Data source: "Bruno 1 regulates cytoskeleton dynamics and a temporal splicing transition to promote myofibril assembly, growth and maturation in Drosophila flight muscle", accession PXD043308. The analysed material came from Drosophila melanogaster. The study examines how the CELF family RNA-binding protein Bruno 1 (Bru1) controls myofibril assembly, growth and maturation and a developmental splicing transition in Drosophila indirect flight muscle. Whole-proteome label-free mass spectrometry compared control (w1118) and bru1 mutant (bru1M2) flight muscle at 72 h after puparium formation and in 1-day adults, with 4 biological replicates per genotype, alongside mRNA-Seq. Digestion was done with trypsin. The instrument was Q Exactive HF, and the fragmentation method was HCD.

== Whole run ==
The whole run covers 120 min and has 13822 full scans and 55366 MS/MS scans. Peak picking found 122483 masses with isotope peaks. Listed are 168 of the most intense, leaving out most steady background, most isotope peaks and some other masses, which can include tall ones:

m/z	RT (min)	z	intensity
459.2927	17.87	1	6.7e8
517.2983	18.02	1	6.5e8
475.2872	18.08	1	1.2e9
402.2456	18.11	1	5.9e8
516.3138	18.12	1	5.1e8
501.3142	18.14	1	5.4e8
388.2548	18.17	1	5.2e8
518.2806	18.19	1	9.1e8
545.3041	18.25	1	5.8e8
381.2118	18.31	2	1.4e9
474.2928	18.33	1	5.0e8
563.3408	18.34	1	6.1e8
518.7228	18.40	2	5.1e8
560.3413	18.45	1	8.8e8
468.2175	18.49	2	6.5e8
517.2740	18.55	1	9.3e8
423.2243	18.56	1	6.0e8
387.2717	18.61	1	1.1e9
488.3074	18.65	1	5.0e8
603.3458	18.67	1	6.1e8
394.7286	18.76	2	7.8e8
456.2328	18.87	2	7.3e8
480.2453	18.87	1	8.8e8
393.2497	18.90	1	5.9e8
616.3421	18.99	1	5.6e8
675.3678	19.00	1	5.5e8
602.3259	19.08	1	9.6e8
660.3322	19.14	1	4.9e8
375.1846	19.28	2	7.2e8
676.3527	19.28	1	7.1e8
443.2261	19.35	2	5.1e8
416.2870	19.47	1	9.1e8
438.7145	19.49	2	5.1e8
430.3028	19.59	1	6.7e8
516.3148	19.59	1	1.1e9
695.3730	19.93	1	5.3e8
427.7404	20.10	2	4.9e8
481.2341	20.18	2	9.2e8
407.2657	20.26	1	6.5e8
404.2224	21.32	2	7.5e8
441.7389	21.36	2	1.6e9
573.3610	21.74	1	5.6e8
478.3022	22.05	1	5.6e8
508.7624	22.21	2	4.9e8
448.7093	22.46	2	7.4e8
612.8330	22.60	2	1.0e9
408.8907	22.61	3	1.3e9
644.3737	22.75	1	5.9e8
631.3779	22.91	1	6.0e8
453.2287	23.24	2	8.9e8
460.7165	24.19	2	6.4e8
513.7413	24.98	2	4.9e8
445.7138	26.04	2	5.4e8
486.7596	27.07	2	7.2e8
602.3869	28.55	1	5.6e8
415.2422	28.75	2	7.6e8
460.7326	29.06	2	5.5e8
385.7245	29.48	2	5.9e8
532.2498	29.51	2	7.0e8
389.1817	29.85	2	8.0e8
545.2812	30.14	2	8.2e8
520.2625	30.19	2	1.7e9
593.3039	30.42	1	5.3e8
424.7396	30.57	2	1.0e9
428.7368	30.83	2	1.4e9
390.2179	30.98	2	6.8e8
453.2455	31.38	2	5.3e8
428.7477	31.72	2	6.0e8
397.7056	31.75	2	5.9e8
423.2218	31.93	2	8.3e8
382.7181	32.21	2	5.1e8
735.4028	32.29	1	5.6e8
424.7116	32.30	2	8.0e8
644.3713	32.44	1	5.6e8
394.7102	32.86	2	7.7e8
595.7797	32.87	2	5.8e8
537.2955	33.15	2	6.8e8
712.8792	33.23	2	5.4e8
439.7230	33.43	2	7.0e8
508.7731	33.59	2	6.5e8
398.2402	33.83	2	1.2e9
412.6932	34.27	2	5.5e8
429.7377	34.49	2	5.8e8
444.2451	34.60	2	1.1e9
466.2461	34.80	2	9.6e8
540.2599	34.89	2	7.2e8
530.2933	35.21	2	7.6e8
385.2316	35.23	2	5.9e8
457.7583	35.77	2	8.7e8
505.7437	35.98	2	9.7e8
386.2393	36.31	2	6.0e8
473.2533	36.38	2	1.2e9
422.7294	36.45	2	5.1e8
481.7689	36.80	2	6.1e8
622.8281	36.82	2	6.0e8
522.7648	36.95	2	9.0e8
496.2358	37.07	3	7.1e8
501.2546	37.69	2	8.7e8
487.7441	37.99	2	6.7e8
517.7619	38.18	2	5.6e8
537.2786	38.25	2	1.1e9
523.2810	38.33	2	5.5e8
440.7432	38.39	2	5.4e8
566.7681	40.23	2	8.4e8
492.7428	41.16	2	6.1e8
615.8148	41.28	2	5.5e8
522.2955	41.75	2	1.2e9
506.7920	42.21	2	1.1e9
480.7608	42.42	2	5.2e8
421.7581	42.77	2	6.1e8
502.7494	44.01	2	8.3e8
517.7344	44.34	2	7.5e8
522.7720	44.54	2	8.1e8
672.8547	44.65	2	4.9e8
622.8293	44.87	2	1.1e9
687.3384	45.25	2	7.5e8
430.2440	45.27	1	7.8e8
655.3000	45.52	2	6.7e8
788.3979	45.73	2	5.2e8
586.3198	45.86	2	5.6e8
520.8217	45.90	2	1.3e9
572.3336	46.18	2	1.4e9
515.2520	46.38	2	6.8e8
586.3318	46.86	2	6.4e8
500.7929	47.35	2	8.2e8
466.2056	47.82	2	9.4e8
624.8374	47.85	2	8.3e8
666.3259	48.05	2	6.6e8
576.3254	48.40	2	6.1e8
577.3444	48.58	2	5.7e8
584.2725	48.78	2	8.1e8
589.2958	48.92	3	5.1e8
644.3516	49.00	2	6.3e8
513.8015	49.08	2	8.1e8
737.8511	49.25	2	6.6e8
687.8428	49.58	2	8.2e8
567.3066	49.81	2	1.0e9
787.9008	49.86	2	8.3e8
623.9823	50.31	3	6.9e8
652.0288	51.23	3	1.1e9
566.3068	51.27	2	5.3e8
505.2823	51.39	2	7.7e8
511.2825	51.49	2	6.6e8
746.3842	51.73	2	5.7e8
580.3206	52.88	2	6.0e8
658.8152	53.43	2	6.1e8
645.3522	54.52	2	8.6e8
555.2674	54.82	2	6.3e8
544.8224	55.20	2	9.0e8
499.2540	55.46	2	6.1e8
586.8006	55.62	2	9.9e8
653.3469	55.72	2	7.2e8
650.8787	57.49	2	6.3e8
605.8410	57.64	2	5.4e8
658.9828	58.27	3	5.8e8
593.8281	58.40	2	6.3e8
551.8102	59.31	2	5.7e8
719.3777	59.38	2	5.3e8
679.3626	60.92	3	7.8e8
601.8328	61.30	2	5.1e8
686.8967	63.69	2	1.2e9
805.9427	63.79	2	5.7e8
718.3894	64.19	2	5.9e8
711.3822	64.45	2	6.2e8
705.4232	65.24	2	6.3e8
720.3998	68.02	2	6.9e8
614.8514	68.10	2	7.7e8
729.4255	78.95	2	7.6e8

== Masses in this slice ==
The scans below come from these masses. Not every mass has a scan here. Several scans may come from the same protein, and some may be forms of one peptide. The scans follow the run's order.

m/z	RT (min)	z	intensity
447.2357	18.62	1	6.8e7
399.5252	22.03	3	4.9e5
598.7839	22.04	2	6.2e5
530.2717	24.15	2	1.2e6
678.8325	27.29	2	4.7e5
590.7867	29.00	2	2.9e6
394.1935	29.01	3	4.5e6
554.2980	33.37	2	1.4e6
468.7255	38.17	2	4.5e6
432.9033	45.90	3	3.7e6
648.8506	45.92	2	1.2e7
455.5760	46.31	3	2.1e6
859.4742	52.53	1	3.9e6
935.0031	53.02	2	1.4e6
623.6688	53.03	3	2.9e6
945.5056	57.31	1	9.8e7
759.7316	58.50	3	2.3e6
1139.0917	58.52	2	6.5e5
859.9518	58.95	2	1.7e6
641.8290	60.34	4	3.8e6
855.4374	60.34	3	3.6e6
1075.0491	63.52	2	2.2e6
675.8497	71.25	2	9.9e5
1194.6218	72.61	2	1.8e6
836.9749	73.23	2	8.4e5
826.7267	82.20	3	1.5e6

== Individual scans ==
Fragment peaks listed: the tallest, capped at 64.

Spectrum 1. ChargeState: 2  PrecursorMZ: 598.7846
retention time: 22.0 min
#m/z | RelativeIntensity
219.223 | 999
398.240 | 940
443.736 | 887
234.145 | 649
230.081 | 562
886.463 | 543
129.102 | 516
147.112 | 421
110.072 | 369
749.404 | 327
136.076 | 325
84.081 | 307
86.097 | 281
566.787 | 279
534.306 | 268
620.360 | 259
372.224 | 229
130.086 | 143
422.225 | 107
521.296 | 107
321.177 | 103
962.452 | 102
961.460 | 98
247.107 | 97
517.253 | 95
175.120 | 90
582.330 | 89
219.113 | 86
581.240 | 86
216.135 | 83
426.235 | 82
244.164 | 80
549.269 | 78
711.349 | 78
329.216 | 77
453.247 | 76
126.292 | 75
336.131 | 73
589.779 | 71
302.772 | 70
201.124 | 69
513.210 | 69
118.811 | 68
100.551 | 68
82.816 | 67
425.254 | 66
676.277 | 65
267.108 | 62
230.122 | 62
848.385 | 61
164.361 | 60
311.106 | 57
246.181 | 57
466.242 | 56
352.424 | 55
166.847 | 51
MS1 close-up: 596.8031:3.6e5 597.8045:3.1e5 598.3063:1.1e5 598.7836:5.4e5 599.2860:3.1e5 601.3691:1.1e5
Explained peaks: 147.112 [y1], 234.145 [y2], 321.177 [y3], 422.225 [y4], 521.296 [y5], 620.360 [y6], 749.404 [y7], 886.463 [y8], 443.736 [y8++], 517.253 [y9++], 311.106 [b2], 676.277 [b5], 129.102 [y1-H2O], 130.086 [y1-NH3], 216.135 [y2-H2O], 247.107 [b2-CH4SO], 513.210 [b4-CH4SO], 711.349 [b6-CH4SO], 566.787 [precursor-CH4SO++], 589.779 [precursor-H2O++], 201.124 [int(VT)], 267.108 [int(HE)], 84.081 [imm(K-NH3)], 110.072 [imm(H)], 136.076 [imm(Y)]
Match: YM(+15.99)HEVVTSSK (0.99)
Source protein: nucleoside diphosphate phosphatase (NTPase, M9PBV2)

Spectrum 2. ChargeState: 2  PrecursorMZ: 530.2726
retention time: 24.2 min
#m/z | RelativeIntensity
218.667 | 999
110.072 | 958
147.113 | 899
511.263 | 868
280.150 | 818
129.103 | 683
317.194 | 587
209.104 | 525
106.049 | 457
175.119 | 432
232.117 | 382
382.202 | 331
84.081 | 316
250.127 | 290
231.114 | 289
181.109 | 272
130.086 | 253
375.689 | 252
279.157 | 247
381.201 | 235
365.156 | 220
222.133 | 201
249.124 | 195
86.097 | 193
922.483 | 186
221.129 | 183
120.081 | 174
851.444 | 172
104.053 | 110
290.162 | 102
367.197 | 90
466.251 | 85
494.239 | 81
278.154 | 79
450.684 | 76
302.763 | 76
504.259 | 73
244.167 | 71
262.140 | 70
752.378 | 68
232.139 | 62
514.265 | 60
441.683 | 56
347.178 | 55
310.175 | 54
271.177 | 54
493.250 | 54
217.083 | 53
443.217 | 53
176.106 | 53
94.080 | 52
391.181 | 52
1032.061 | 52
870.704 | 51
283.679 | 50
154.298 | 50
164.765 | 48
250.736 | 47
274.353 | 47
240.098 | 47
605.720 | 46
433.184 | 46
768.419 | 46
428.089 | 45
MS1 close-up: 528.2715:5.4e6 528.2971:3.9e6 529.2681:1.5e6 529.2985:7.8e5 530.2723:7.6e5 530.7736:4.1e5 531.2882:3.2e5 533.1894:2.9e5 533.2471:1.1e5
Explained peaks: 147.113 [y1], 310.175 [y2], 367.197 [y3], 504.259 [y4], 752.378 [y6], 851.444 [y7], 922.483 [y8], 209.104 [b2], 347.178 [b6++], 375.689 [b7++], 129.103 [y1-H2O], 130.086 [y1-NH3], 290.162 [b3-H2O], 181.109 [a2], 84.081 [imm(K-NH3)], 110.072 [imm(H)], 120.081 [imm(F)]
Match: HAVFTHGYK (0.99)
Source protein: nucleoside diphosphate phosphatase (NTPase, M9PBV2)

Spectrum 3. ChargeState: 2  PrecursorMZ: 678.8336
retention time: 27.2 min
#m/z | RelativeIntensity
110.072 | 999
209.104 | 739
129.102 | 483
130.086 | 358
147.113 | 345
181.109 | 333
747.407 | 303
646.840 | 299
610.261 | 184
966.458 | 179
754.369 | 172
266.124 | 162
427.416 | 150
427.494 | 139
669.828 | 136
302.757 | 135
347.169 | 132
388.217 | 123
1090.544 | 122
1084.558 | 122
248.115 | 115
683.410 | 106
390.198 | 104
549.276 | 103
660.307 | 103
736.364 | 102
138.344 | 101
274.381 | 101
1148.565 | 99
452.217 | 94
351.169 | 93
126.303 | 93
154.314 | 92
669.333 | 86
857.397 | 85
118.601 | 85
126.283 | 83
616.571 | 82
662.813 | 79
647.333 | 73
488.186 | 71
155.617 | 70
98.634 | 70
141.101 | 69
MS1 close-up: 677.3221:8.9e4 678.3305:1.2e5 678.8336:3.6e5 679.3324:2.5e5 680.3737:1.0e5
Explained peaks: 147.113 [y1], 351.169 [y3], 452.217 [y4], 747.407 [y7], 1148.565 [y12], 209.104 [b2], 266.124 [b3], 610.261 [b7], 129.102 [y1-H2O], 130.086 [y1-NH3], 388.217 [y4-CH4SO], 683.410 [y7-CH4SO], 1084.558 [y12-CH4SO], 248.115 [b3-H2O], 181.109 [a2], 669.828 [precursor-H2O++], 110.072 [imm(H)]
Match: HAGGATDPVVTM(+15.99)GK (0.90)
Source protein: hydroxyacylglutathione hydrolase (CG4365-RC, H1UUD4)

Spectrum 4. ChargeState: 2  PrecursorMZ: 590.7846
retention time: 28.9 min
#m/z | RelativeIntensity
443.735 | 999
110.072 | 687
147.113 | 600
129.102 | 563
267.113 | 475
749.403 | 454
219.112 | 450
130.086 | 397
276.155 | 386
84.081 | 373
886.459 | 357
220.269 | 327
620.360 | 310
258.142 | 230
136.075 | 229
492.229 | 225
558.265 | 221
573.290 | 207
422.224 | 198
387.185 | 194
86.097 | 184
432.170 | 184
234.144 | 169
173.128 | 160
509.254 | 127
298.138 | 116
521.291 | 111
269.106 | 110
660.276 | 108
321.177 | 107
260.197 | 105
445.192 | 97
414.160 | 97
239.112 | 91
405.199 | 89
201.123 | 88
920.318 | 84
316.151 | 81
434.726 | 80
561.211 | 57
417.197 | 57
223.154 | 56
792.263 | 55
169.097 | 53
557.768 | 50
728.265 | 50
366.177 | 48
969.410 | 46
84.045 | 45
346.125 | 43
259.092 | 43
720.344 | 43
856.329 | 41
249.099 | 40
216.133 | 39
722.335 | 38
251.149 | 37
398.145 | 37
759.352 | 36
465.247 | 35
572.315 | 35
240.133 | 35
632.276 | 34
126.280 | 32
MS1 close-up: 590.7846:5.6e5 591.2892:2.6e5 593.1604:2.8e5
Against scan 1, this peptide measures about 16.00 Da lighter. Shared peaks include that scan's y2, y3, y4, y5, y6, y7, y8 and y8++. Shifted by that mass, divided by the ion's charge: that scan's b5 to 660.276, y9++ to 509.254.
Explained peaks: 147.113 [y1], 234.144 [y2], 321.177 [y3], 422.224 [y4], 521.291 [y5], 620.360 [y6], 749.403 [y7], 886.459 [y8], 443.735 [y8++], 509.254 [y9++], 432.170 [b3], 561.211 [b4], 660.276 [b5], 759.352 [b6], 129.102 [y1-H2O], 130.086 [y1-NH3], 216.133 [y2-H2O], 405.199 [y4-NH3], 434.726 [y8-H2O++], 414.160 [b3-H2O], 267.113 [a2], 173.128 [int(VT-CO)], 201.123 [int(VT)], 269.106 [int(MH)], 366.177 [int(HEV)], 398.145 [int(MHE)], 465.247 [int(HEVV)], 84.045 [imm(E-H2O)], 84.081 [imm(K-NH3)], 110.072 [imm(H)], 136.075 [imm(Y)]
Match: YMHEVVTSSK (0.99)
Source protein: nucleoside diphosphate phosphatase (NTPase, M9PBV2)

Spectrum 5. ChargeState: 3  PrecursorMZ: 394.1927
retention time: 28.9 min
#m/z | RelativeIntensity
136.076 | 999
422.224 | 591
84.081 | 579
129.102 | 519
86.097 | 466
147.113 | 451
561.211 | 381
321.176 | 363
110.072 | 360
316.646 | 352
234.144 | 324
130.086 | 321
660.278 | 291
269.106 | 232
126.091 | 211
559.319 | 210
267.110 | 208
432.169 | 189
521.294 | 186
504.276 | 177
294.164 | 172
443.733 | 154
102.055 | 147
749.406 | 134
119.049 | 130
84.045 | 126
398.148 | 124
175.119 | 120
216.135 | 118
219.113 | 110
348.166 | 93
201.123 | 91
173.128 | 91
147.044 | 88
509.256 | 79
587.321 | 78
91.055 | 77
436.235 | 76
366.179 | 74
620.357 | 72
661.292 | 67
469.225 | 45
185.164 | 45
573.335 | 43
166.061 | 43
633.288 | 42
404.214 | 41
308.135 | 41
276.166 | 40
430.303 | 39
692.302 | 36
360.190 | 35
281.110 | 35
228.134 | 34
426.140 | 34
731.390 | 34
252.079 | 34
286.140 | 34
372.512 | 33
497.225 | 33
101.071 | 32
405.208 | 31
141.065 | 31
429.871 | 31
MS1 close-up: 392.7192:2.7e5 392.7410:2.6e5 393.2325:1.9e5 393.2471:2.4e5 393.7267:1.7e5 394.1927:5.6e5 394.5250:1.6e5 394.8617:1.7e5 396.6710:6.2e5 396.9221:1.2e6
The same neutral mass as scan 4, in a different charge state and at about the same time. Recurring here: scan 4's y2, y3, y4, y5, y6, y7, y8++ and y9++.
Explained peaks: 147.113 [y1], 234.144 [y2], 321.176 [y3], 422.224 [y4], 521.294 [y5], 620.357 [y6], 749.406 [y7], 443.733 [y8++], 509.256 [y9++], 432.169 [b3], 561.211 [b4], 281.110 [b4++], 660.278 [b5], 129.102 [y1-H2O], 130.086 [y1-NH3], 216.135 [y2-H2O], 404.214 [y4-H2O], 731.390 [y7-H2O], 173.128 [int(VT-CO)], 201.123 [int(VT)], 267.110 [int(HE)], 269.106 [int(MH)], 348.166 [int(HEV-H2O)], 366.179 [int(HEV)], 398.148 [int(MHE)], 84.045 [imm(E-H2O)], 84.081 [imm(K-NH3)], 102.055 [imm(E)], 110.072 [imm(H)], 136.076 [imm(Y)]
Match: YMHEVVTSSK (0.99)
Source protein: nucleoside diphosphate phosphatase (NTPase, M9PBV2)

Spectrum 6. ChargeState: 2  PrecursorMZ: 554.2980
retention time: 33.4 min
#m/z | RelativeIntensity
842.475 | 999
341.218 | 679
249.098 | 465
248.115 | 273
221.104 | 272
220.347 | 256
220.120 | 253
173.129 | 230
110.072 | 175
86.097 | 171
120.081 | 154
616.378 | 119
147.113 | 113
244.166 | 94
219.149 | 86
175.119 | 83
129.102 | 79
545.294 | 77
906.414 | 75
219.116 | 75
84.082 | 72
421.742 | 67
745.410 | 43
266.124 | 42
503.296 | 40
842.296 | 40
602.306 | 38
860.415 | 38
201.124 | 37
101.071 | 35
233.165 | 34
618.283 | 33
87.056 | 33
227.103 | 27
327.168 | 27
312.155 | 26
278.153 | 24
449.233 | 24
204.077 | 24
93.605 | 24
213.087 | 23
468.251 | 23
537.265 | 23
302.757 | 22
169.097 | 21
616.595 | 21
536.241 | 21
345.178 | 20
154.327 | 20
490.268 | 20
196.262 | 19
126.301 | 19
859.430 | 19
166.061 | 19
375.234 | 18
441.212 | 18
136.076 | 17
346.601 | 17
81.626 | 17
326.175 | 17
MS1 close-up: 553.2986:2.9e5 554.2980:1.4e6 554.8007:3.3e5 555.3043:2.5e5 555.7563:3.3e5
Explained peaks: 175.119 [y1], 375.234 [y3], 503.296 [y4], 616.378 [y5], 745.410 [y6], 842.475 [y7], 421.742 [y7++], 490.268 [y8++], 266.124 [b2], 248.115 [b2-H2O], 249.098 [b2-NH3], 101.071 [a1], 545.294 [precursor-H2O++], 173.129 [int(SL-CO)], 201.124 [int(SL)], 227.103 [int(PE)], 86.097 [imm(L/I)], 110.072 [imm(H)]
Match: QHPELQSLR (0.99)
Source protein: Atlastin (atl, Q9VC57)

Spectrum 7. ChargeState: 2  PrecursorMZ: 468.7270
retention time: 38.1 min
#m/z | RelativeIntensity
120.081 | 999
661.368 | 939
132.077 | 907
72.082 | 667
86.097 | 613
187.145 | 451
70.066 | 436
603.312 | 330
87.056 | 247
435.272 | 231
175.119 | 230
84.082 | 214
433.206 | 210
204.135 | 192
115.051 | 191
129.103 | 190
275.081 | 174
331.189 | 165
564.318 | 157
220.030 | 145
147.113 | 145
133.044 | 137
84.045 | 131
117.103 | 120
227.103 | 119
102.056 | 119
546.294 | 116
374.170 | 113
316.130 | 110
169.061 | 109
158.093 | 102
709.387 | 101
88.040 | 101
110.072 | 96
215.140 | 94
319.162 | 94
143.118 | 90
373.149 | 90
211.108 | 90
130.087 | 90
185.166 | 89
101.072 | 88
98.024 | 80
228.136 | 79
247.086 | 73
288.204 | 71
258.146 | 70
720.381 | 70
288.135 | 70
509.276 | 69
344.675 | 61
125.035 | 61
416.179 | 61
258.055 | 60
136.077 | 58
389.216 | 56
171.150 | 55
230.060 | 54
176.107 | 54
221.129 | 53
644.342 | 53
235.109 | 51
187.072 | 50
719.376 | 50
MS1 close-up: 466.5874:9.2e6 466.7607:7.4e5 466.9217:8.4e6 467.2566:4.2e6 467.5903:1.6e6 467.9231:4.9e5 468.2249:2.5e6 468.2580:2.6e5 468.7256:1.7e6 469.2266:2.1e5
Explained peaks: 147.113 [y1], 204.135 [y2], 319.162 [y3], 433.206 [y4], 546.294 [y5], 603.312 [y6], 187.072 [b2], 129.103 [y1-H2O], 130.087 [y1-NH3], 416.179 [y4-NH3], 169.061 [b2-H2O], 316.130 [b3-H2O], 373.149 [b4-H2O], 102.056 [a1], 84.045 [imm(E-H2O)], 84.082 [imm(K-NH3)], 86.097 [imm(L/I)], 87.056 [imm(N)], 88.040 [imm(D)], 120.081 [imm(F)]
Match: EGFGLNDGK (0.99)
Source protein: nucleoside diphosphate phosphatase (NTPase, M9PBV2)

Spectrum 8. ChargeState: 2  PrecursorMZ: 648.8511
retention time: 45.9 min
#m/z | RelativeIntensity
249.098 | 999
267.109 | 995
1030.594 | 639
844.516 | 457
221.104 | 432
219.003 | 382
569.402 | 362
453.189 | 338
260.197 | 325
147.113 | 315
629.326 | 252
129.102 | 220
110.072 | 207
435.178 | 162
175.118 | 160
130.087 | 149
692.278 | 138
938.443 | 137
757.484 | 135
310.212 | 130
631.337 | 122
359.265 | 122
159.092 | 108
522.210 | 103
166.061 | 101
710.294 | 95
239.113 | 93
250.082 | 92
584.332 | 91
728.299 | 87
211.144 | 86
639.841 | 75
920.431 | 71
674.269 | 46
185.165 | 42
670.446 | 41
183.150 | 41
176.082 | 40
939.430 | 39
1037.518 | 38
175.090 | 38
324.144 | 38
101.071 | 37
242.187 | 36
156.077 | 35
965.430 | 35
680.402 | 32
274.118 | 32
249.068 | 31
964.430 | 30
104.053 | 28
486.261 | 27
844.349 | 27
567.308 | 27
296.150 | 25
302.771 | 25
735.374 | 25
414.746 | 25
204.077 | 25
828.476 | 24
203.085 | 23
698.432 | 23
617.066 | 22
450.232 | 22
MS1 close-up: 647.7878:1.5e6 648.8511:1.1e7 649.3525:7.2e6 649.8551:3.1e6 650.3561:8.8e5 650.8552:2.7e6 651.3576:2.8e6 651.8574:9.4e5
Explained peaks: 147.113 [y1], 260.197 [y2], 359.265 [y3], 569.402 [y5], 670.446 [y6], 757.484 [y7], 844.516 [y8], 1030.594 [y9], 584.332 [y10++], 267.109 [b2], 453.189 [b3], 728.299 [b6], 938.443 [b8], 1037.518 [b9], 129.102 [y1-H2O], 130.087 [y1-NH3], 242.187 [y2-H2O], 249.098 [b2-H2O], 435.178 [b3-H2O], 522.210 [b4-H2O], 710.294 [b6-H2O], 920.431 [b8-H2O], 239.113 [a2], 639.841 [precursor-H2O++], 183.150 [int(PL-CO)], 211.144 [int(PL)], 274.118 [int(WS)], 296.150 [int(HW-CO)], 310.212 [int(PLV)], 324.144 [int(HW)], 110.072 [imm(H)], 159.092 [imm(W)]
Match: EHWSSTPLVLK (0.99)
Source protein: nucleoside diphosphate phosphatase (NTPase, M9PBV2)

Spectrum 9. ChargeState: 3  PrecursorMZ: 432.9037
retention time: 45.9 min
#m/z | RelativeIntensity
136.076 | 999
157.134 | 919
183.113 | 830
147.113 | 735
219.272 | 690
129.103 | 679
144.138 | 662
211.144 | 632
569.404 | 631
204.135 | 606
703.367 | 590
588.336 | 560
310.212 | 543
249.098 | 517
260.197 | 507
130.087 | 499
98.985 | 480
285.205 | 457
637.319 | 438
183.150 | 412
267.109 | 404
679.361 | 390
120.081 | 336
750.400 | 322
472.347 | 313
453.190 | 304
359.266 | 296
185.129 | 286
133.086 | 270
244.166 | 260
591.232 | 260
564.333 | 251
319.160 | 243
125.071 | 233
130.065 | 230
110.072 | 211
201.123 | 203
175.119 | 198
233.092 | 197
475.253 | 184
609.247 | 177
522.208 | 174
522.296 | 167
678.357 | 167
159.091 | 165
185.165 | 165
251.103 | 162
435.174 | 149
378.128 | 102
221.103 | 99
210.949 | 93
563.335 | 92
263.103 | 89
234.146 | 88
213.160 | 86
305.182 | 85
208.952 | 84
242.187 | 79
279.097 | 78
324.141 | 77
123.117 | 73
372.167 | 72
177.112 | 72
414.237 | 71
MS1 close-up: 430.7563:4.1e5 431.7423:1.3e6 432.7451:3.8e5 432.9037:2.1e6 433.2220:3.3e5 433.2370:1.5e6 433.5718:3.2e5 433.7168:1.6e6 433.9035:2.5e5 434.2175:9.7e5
Same neutral mass as scan 8, at another charge and at about the same time. Recurring here: scan 8's b2, b3, y1, y2, y3 and y5.
Explained peaks: 147.113 [y1], 260.197 [y2], 359.266 [y3], 472.347 [y4], 569.404 [y5], 285.205 [y5++], 267.109 [b2], 453.190 [b3], 129.103 [y1-H2O], 130.087 [y1-NH3], 242.187 [y2-H2O], 249.098 [b2-H2O], 435.174 [b3-H2O], 522.208 [b4-H2O], 609.247 [b5-H2O], 310.212 [int(PLV)], 110.072 [imm(H)], 159.091 [imm(W)]
Match: EHWSSTPLVLK (0.99)
Source protein: nucleoside diphosphate phosphatase (NTPase, M9PBV2)

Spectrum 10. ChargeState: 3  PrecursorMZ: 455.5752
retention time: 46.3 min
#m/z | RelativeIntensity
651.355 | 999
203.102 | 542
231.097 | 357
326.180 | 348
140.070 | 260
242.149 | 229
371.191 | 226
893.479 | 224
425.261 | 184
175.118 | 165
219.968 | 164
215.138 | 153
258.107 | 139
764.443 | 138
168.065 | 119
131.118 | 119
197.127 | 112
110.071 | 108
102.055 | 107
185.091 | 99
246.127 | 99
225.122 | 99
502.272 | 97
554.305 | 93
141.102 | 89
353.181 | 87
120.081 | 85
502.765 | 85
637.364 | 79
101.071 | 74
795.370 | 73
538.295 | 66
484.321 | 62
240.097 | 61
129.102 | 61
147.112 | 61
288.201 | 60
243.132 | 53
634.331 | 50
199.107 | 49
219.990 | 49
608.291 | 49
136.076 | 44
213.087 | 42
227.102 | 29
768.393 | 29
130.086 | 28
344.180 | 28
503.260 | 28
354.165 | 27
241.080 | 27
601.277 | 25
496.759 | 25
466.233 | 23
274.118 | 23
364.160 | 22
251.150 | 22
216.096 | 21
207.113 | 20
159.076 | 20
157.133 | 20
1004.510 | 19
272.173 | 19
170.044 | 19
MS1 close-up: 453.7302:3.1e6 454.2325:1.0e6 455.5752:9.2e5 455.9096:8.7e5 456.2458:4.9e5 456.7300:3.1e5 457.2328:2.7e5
Explained peaks: 175.118 [y1], 288.201 [y2], 425.261 [y3], 554.305 [y4], 651.355 [y5], 326.180 [y5++], 764.443 [y6], 893.479 [y7], 231.097 [b2], 344.180 [b3], 601.277 [b5], 634.331 [y5-NH3], 1004.510 [y8-NH3], 502.272 [y8-H2O++], 213.087 [b2-H2O], 203.102 [a2], 199.107 [int(PE-CO)], 215.138 [int(EL-CO)], 225.122 [int(EL-H2O)], 227.102 [int(PE)], 240.097 [int(QE-H2O)], 242.149 [int(LQ)], 243.132 [int(EL)], 251.150 [int(HL)], 258.107 [int(QE)], 353.181 [int(ELQ-H2O)], 364.160 [int(PEH)], 371.191 [int(ELQ)], 101.071 [imm(Q)], 102.055 [imm(E)], 110.071 [imm(H)]
Match: TELQEIPEHLR (0.99)
Source protein: Small ribosomal subunit protein uS10m (mRpS10, Q9VFB2)

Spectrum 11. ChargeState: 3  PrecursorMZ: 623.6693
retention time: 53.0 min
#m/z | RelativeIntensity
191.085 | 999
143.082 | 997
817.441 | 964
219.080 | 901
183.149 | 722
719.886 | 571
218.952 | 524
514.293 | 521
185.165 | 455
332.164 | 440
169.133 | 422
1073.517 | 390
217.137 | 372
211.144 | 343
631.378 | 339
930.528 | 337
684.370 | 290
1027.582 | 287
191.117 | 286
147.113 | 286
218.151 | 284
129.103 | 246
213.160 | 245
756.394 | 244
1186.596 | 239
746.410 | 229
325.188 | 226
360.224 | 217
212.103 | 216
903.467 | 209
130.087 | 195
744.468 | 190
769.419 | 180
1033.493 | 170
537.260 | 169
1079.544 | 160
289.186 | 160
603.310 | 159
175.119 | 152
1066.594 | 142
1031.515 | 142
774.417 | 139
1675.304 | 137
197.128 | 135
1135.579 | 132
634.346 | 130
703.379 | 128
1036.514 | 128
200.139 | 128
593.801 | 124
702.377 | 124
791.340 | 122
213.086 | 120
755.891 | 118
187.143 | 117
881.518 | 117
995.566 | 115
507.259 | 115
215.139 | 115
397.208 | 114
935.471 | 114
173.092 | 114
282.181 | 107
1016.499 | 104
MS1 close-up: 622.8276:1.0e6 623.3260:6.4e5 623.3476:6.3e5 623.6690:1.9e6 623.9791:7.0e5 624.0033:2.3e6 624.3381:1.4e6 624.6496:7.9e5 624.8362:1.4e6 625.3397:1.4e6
Explained peaks: 147.113 [y1], 218.151 [y2], 289.186 [y3], 360.224 [y4], 631.378 [y7], 744.468 [y8], 881.518 [y9], 995.566 [y10], 1066.594 [y11], 684.370 [y14++], 719.886 [y15++], 769.419 [y16++], 219.080 [b2], 332.164 [b3], 603.310 [b6], 129.103 [y1-H2O], 130.087 [y1-NH3], 200.139 [y2-H2O], 817.441 [y17-NH3++], 191.085 [a2]
Match: SMLVATAEANHLTAVAAAK (0.99)
Source protein: Atlastin (atl, Q9VC57)

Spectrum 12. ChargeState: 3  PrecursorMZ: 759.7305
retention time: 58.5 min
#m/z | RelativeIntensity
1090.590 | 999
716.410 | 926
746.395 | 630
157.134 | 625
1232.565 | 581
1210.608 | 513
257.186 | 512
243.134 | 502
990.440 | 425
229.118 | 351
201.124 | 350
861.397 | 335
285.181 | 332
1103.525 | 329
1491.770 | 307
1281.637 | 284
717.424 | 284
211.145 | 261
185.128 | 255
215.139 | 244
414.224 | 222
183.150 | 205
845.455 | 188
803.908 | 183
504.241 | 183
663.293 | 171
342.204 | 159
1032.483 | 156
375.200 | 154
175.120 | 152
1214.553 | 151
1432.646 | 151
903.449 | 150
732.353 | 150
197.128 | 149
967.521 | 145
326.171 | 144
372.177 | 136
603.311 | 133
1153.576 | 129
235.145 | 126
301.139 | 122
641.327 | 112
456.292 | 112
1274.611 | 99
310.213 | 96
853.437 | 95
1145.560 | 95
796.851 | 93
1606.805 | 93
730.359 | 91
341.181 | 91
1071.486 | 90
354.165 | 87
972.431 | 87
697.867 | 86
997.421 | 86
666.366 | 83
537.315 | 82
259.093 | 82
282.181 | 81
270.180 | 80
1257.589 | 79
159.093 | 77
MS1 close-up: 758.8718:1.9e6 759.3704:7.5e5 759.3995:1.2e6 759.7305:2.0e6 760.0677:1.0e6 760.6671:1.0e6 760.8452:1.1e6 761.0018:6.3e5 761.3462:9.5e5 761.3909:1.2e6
Explained peaks: 537.315 [y4], 666.366 [y5], 967.521 [y8], 1153.576 [y10], 1210.608 [y11], 1281.637 [y12], 641.327 [y12++], 697.867 [y13++], 1491.770 [y14], 746.395 [y14++], 1606.805 [y15], 803.908 [y15++], 853.437 [y16++], 185.128 [b2], 157.134 [a2], 270.180 [int(GLV)], 282.181 [int(PLA)], 326.171 [int(DPL)]
Match: AIESGLVDPLAGGETTVEAYRK selected as M+1 (0.99)
Source protein: nucleoside diphosphate phosphatase (NTPase, M9PBV2)

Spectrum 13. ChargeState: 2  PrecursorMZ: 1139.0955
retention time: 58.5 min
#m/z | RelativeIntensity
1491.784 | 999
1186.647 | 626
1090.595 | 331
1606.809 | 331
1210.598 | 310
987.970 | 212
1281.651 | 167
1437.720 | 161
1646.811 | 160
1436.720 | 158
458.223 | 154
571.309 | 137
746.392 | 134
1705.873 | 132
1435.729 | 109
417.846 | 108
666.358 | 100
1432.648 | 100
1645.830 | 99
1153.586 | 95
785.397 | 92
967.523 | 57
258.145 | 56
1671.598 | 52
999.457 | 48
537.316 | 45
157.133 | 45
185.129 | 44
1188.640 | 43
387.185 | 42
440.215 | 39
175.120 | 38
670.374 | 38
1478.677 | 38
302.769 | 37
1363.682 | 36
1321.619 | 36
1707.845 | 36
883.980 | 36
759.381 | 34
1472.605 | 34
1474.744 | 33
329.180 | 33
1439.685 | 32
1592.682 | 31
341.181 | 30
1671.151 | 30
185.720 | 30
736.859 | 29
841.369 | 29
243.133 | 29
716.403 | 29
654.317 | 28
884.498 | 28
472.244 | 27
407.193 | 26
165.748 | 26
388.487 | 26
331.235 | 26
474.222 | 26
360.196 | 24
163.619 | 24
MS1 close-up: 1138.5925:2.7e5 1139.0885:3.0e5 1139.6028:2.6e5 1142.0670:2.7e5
Explained peaks: 537.316 [y4], 666.358 [y5], 967.523 [y8], 1153.586 [y10], 1210.598 [y11], 1281.651 [y12], 1491.784 [y14], 746.392 [y14++], 1606.809 [y15], 1705.873 [y16], 185.129 [b2], 458.223 [b5], 571.309 [b6], 670.374 [b7], 785.397 [b8], 1474.744 [y14-NH3], 440.215 [b5-H2O], 157.133 [a2], 243.133 [int(IE)], 258.145 [int(SGL)], 387.185 [int(IESG)]
Match: AIESGLVDPLAGGETTVEAYRK selected as M+1 (0.99)
Source protein: nucleoside diphosphate phosphatase (NTPase, M9PBV2)

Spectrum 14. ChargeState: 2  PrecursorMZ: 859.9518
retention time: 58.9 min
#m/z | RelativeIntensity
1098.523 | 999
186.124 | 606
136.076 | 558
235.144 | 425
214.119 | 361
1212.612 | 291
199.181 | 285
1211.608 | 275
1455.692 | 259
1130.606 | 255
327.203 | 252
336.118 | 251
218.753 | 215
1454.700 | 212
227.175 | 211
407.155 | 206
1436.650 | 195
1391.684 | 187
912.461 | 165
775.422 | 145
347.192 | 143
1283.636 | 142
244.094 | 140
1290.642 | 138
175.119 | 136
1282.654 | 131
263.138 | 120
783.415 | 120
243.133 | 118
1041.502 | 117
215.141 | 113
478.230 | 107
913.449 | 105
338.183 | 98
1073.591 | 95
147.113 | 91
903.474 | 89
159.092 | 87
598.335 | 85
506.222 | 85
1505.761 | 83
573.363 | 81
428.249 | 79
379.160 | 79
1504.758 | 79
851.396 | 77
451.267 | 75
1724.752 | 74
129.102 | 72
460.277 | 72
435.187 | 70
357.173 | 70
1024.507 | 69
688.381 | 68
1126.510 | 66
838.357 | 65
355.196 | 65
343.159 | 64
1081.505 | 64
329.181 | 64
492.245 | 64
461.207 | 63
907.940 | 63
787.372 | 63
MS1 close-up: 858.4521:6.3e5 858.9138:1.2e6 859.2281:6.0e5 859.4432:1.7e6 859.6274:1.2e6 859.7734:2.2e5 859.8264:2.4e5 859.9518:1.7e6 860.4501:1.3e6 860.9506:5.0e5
Explained peaks: nothing assigned
Match: none found
A peptide near this m/z would explain some peaks: NVLTC(+57.02)GGLQSDLLAEK, charge 2, m/z 859.45; its peaks: 147.113 [y1], 214.119 [b2], 327.203 [b3], 347.192 [y3], 428.249 [b4], 460.277 [y4], 573.363 [y5], 775.422 [y7], 903.474 [y8], 1073.591 [y10], 1130.606 [y11], 1290.642 [y12], 1391.684 [y13], 1504.758 [y14]

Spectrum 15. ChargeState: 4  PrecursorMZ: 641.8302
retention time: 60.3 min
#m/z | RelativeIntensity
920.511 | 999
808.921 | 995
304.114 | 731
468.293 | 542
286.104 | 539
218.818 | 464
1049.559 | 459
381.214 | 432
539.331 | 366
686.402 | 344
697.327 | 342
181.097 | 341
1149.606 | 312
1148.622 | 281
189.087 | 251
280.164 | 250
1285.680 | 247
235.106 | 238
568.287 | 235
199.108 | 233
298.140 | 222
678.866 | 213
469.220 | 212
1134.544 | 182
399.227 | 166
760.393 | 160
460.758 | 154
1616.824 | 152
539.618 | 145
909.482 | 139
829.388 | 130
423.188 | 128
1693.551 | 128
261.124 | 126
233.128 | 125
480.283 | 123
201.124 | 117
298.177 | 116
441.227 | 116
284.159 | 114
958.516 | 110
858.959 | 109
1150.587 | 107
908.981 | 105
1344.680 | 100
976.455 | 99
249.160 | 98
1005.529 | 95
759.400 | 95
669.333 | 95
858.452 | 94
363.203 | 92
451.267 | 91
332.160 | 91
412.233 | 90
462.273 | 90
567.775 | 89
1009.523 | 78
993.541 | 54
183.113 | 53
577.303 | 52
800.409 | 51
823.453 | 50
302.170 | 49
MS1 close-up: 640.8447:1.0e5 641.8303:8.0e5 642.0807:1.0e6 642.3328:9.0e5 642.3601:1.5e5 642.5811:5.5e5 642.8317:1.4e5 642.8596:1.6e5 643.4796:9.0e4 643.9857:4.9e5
Explained peaks: 468.293 [y4], 539.331 [y5], 686.402 [y6], 823.453 [y7], 412.233 [y7++], 920.511 [y8], 460.758 [y8++], 1049.559 [y9], 1148.622 [y10], 1285.680 [y11], 678.866 [y12++], 760.393 [y13++], 1616.824 [y14], 808.921 [y14++], 539.618 [y14+++], 858.452 [y15++], 908.981 [y16++], 958.516 [y17++], 189.087 [b2], 304.114 [b3], 451.267 [y4-NH3], 800.409 [y14-NH3++], 286.104 [b3-H2O], 181.097 [int(PT-H2O)], 183.113 [int(TV-H2O)], 199.108 [int(PT)], 201.124 [int(TV)], 233.128 [int(PY-CO)], 235.106 [int(YA)], 261.124 [int(PY)], 280.164 [int(PTV-H2O)], 284.159 [int(TVT-H2O)], 298.177 [int(PTV)], 302.170 [int(TVT)], 332.160 [int(PYA)], 399.227 [int(PTVT)], 469.220 [int(PYAH)], 568.287 [int(PYAHV)], 697.327 [int(PYAHVE)], 858.959 [y15++ 13C], 909.482 [y16++ 13C]
Match: TSDFPTVTVPYAHVEPHFAPPVR (0.99)
Source protein: nucleoside diphosphate phosphatase (NTPase, M9PBV2)

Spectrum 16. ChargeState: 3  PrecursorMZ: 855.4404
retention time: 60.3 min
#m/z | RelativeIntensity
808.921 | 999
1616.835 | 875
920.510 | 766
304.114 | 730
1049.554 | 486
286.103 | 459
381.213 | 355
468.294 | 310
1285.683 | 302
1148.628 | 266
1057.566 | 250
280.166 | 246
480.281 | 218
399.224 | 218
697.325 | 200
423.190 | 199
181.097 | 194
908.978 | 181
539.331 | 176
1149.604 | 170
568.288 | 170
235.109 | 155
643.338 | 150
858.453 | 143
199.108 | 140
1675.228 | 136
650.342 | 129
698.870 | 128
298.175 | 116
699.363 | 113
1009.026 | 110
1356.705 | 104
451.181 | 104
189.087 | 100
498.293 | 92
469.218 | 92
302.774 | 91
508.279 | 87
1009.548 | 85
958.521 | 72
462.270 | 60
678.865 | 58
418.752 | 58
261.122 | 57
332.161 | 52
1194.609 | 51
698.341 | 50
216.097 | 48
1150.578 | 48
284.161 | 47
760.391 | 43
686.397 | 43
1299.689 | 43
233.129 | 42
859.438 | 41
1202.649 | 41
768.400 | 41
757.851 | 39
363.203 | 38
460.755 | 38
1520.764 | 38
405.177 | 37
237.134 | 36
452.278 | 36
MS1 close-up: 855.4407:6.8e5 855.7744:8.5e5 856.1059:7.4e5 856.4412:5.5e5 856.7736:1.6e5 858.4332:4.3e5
Same neutral mass as scan 15, in a different charge state and at about the same time. The peaks in common include that scan's y11, y12++, y13++, y14, y14++, y15++, y16++ and y17++.
Explained peaks: 468.294 [y4], 539.331 [y5], 686.397 [y6], 920.510 [y8], 460.755 [y8++], 1049.554 [y9], 1148.628 [y10], 1285.683 [y11], 643.338 [y11++], 1356.705 [y12], 678.865 [y12++], 760.391 [y13++], 1616.835 [y14], 808.921 [y14++], 858.453 [y15++], 908.978 [y16++], 958.521 [y17++], 1009.026 [y18++], 1057.566 [y19++], 189.087 [b2], 304.114 [b3], 451.181 [b4], 286.103 [b3-H2O], 423.190 [a4], 181.097 [int(PT-H2O)], 199.108 [int(PT)], 233.129 [int(PY-CO)], 235.109 [int(YA)], 237.134 [int(HV)], 261.122 [int(PY)], 280.166 [int(PTV-H2O)], 298.175 [int(PTV)], 332.161 [int(PYA)], 399.224 [int(PTVT)], 469.218 [int(PYAH)], 498.293 [int(PTVTV)], 568.288 [int(PYAHV)]
Match: TSDFPTVTVPYAHVEPHFAPPVR (0.99)
Source protein: nucleoside diphosphate phosphatase (NTPase, M9PBV2)

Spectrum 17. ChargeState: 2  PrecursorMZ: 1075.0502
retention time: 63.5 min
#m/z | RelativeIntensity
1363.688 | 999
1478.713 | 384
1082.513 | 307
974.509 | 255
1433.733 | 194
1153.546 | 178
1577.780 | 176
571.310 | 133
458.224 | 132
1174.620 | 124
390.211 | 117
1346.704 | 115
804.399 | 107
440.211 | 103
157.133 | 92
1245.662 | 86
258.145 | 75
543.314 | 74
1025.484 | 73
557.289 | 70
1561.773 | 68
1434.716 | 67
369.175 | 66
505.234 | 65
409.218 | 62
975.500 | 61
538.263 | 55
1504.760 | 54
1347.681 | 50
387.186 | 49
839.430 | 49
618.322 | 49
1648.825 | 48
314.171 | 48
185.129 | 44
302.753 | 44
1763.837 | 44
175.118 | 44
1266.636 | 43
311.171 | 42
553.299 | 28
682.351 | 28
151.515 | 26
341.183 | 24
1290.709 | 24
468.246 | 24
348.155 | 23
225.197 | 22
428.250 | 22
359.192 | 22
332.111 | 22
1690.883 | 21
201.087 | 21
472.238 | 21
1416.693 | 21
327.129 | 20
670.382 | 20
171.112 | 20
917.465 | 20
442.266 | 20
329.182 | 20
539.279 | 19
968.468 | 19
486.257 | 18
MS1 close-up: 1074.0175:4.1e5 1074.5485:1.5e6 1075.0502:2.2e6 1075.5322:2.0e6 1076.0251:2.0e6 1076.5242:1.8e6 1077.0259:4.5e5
Explained peaks: 175.118 [y1], 409.218 [y3], 538.263 [y4], 839.430 [y7], 968.468 [y8], 1025.484 [y9], 1082.513 [y10], 1153.546 [y11], 1266.636 [y12], 1363.688 [y13], 682.351 [y13++], 1478.713 [y14], 1577.780 [y15], 1690.883 [y16], 185.129 [b2], 314.171 [b3], 458.224 [b5], 571.310 [b6], 670.382 [b7], 440.211 [b5-H2O], 553.299 [b6-H2O], 157.133 [a2], 543.314 [a6], 171.112 [int(GL)], 201.087 [int(EA)], 258.145 [int(SGL)], 387.186 [int(IESG)]
Match: AIESGLVDPLAGGETTVEAYR selected as M+1 (0.99)
Source protein: nucleoside diphosphate phosphatase (NTPase, M9PBV2)

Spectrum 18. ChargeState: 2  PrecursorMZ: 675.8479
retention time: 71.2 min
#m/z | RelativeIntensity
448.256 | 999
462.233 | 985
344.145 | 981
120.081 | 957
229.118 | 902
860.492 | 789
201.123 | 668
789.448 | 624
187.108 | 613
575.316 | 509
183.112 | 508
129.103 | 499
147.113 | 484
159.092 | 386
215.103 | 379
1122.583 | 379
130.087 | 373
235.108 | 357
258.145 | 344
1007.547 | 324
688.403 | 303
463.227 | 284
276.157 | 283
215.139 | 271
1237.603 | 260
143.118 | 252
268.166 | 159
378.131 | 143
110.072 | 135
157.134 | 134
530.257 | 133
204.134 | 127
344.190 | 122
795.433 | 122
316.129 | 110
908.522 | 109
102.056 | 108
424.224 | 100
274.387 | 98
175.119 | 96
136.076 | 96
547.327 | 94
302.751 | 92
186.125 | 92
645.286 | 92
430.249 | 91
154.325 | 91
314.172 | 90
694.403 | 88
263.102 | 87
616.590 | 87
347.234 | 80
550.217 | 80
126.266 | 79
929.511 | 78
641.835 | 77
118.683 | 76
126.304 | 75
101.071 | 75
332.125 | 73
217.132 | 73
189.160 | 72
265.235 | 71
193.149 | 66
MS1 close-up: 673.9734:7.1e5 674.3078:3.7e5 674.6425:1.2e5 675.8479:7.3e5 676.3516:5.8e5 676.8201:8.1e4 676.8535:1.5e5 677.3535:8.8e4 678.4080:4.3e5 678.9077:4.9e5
Explained peaks: 147.113 [y1], 276.157 [y2], 462.233 [y3], 575.316 [y4], 688.403 [y5], 789.448 [y6], 860.492 [y7], 1007.547 [y8], 1122.583 [y9], 1237.603 [y10], 229.118 [b2], 344.145 [b3], 129.103 [y1-H2O], 130.087 [y1-NH3], 258.145 [y2-H2O], 645.286 [b6-H2O], 201.123 [a2], 215.139 [int(TL)], 235.108 [int(DF-CO)], 263.102 [int(DF)], 316.129 [int(WE)], 378.131 [int(DDF)], 102.056 [imm(E)], 120.081 [imm(F)], 159.092 [imm(W)]
Match: LDDFATLLWEK (0.99)
Source protein: Atlastin (atl, Q9VC57)
Likely interfering peptide: DVVELTFVPFGK, charge 2, m/z 675.87; its peaks: 204.134 [y2], 215.103 [b2], 314.172 [b3], 448.256 [y4], 547.327 [y5], 908.522 [y8]

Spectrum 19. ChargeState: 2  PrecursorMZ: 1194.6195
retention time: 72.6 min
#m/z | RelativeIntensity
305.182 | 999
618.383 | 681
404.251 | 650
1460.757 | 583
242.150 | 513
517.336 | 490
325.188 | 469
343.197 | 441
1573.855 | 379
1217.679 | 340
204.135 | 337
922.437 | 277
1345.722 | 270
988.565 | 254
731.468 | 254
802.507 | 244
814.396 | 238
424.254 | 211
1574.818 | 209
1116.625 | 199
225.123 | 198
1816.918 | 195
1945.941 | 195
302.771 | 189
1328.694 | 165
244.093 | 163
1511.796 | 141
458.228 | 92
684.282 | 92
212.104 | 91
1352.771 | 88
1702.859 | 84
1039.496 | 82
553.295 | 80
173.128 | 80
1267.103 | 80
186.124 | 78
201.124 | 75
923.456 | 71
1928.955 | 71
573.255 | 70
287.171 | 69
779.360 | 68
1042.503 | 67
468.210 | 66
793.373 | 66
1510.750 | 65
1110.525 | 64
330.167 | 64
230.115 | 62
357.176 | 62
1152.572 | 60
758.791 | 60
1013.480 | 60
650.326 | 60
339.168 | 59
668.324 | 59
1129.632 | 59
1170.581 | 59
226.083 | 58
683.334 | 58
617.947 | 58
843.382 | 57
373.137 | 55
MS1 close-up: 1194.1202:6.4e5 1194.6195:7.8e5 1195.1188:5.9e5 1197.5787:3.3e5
Explained peaks: nothing assigned
Match: unknown

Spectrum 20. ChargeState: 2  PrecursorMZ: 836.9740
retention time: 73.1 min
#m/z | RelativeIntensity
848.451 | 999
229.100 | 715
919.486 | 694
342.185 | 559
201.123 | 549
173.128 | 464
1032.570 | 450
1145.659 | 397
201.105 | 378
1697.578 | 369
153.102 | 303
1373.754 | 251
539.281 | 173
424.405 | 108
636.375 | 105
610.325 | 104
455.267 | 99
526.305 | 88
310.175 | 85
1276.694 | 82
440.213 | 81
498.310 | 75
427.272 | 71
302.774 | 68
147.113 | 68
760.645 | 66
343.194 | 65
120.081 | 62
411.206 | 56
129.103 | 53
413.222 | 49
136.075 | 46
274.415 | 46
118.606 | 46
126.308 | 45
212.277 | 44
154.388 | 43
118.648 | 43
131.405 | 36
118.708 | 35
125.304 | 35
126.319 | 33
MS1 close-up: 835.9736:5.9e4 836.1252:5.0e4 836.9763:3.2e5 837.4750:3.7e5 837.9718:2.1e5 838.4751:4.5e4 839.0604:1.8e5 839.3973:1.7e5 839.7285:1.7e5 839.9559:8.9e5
Explained peaks: 147.113 [y1], 310.175 [y2], 636.375 [y5], 848.451 [y7], 919.486 [y8], 1032.570 [y9], 1145.659 [y10], 1276.694 [y11], 1373.754 [y12], 201.123 [b2], 129.103 [y1-H2O], 173.128 [a2], 201.105 [int(PM-CO)], 229.100 [int(PM)], 342.185 [int(PML)], 440.213 [int(PDNL)], 455.267 [int(PMLL)], 526.305 [int(PMLLA)], 539.281 [int(PDNLV)], 136.075 [imm(Y)]
Match: SLVPMLLAPDNLVYK (0.99)
Source protein: Atlastin (atl, Q9VC57)

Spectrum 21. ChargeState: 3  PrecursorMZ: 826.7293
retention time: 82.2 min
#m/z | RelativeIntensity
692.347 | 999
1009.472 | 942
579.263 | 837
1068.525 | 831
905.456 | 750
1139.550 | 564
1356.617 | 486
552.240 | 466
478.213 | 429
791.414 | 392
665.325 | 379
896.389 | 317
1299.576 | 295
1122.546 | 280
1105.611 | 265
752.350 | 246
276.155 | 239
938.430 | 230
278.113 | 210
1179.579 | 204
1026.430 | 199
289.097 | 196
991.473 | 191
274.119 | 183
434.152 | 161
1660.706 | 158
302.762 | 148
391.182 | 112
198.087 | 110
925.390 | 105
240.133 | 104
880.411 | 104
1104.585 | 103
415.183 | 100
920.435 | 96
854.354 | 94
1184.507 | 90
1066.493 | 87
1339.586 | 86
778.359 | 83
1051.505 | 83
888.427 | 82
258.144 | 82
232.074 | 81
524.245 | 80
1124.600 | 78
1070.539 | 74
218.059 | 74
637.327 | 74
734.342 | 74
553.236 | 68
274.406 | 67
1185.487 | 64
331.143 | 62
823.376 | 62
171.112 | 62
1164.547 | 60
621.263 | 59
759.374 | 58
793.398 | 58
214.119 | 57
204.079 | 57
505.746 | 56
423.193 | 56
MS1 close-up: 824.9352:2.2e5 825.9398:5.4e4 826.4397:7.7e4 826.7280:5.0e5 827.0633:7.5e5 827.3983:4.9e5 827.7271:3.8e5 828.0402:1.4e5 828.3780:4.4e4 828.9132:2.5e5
Explained peaks: 276.155 [y2], 391.182 [y3], 478.213 [y4], 579.263 [y5], 692.347 [y6], 791.414 [y7], 905.456 [y8], 1068.525 [y9], 1139.550 [y10], 1299.576 [y11], 1356.617 [y12], 423.193 [b4], 552.240 [b5], 665.325 [b6], 752.350 [b7], 938.430 [b8], 1009.472 [b9], 1122.546 [b10], 1179.579 [b11], 1339.586 [b12], 888.427 [y8-NH3], 1051.505 [y9-NH3], 734.342 [b7-H2O], 920.435 [b8-H2O], 991.473 [b9-H2O], 778.359 [b14-H2O++], 258.144 [a3], 524.245 [a5], 637.327 [a6], 171.112 [int(LG)], 204.079 [int(C(+57.02)A-CO)], 214.119 [int(NV)], 218.059 [int(GC(+57.02))], 232.074 [int(C(+57.02)A)], 274.119 [int(SW)], 278.113 [int(YN)], 289.097 [int(GC(+57.02)A)], 331.143 [int(LGC(+57.02))]
Match: IDGHEISWALGC(+57.02)AYNVLTSDEK (0.99)
Source protein: nucleoside diphosphate phosphatase (NTPase, M9PBV2)
Likely interfering peptide: YSEGLC(+57.02)LLEVMSATAEDNGEYK, charge 3, m/z 827.04; its peaks: 854.354 [y7], 925.390 [y8], 1026.430 [y9], 1184.507 [y11]

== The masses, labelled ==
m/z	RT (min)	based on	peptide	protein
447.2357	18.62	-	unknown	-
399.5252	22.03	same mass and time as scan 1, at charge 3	YM(+15.99)HEVVTSSK	NTPase
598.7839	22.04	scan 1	YM(+15.99)HEVVTSSK	NTPase
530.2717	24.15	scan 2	HAVFTHGYK	NTPase
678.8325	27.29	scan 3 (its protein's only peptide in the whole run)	HAGGATDPVVTM(+15.99)GK	hydroxyacylglutathione hydrolase (H1UUD4) (rests on one peptide)
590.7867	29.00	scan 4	YMHEVVTSSK	NTPase
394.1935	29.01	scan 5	YMHEVVTSSK	NTPase
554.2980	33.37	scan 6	QHPELQSLR	atl
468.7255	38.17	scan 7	EGFGLNDGK	NTPase
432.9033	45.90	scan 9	EHWSSTPLVLK	NTPase
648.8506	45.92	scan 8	EHWSSTPLVLK	NTPase
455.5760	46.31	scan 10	TELQEIPEHLR	mRpS10
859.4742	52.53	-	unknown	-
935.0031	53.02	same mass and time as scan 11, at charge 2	SMLVATAEANHLTAVAAAK	atl
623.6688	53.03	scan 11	SMLVATAEANHLTAVAAAK	atl
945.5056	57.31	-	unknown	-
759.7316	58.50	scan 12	AIESGLVDPLAGGETTVEAYRK selected as M+1	NTPase
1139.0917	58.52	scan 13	AIESGLVDPLAGGETTVEAYRK selected as M+1	NTPase
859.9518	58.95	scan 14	unknown	-
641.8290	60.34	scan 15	TSDFPTVTVPYAHVEPHFAPPVR	NTPase
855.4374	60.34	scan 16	TSDFPTVTVPYAHVEPHFAPPVR	NTPase
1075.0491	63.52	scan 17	AIESGLVDPLAGGETTVEAYR selected as M+1	NTPase
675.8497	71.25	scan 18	LDDFATLLWEK	atl
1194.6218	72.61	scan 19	unknown	-
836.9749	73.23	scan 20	SLVPMLLAPDNLVYK	atl
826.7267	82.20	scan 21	IDGHEISWALGC(+57.02)AYNVLTSDEK	NTPase

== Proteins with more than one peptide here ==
- Scans 1, 2, 4, 5, 7, 8, 9, 12, 13, 15, 16, 17 and 21: 8 peptides of nucleoside diphosphate phosphatase (NTPase, M9PBV2). These scans cover residues 77-99, 211-221, 314-323, 342-350, 433-454, 483-491 and 499-520 of its 524 residues.
- Scans 6, 11, 18 and 20: 4 peptides of Atlastin (atl, Q9VC57). These scans cover residues 221-229, 274-288, 321-339 and 482-492 of its 541 residues.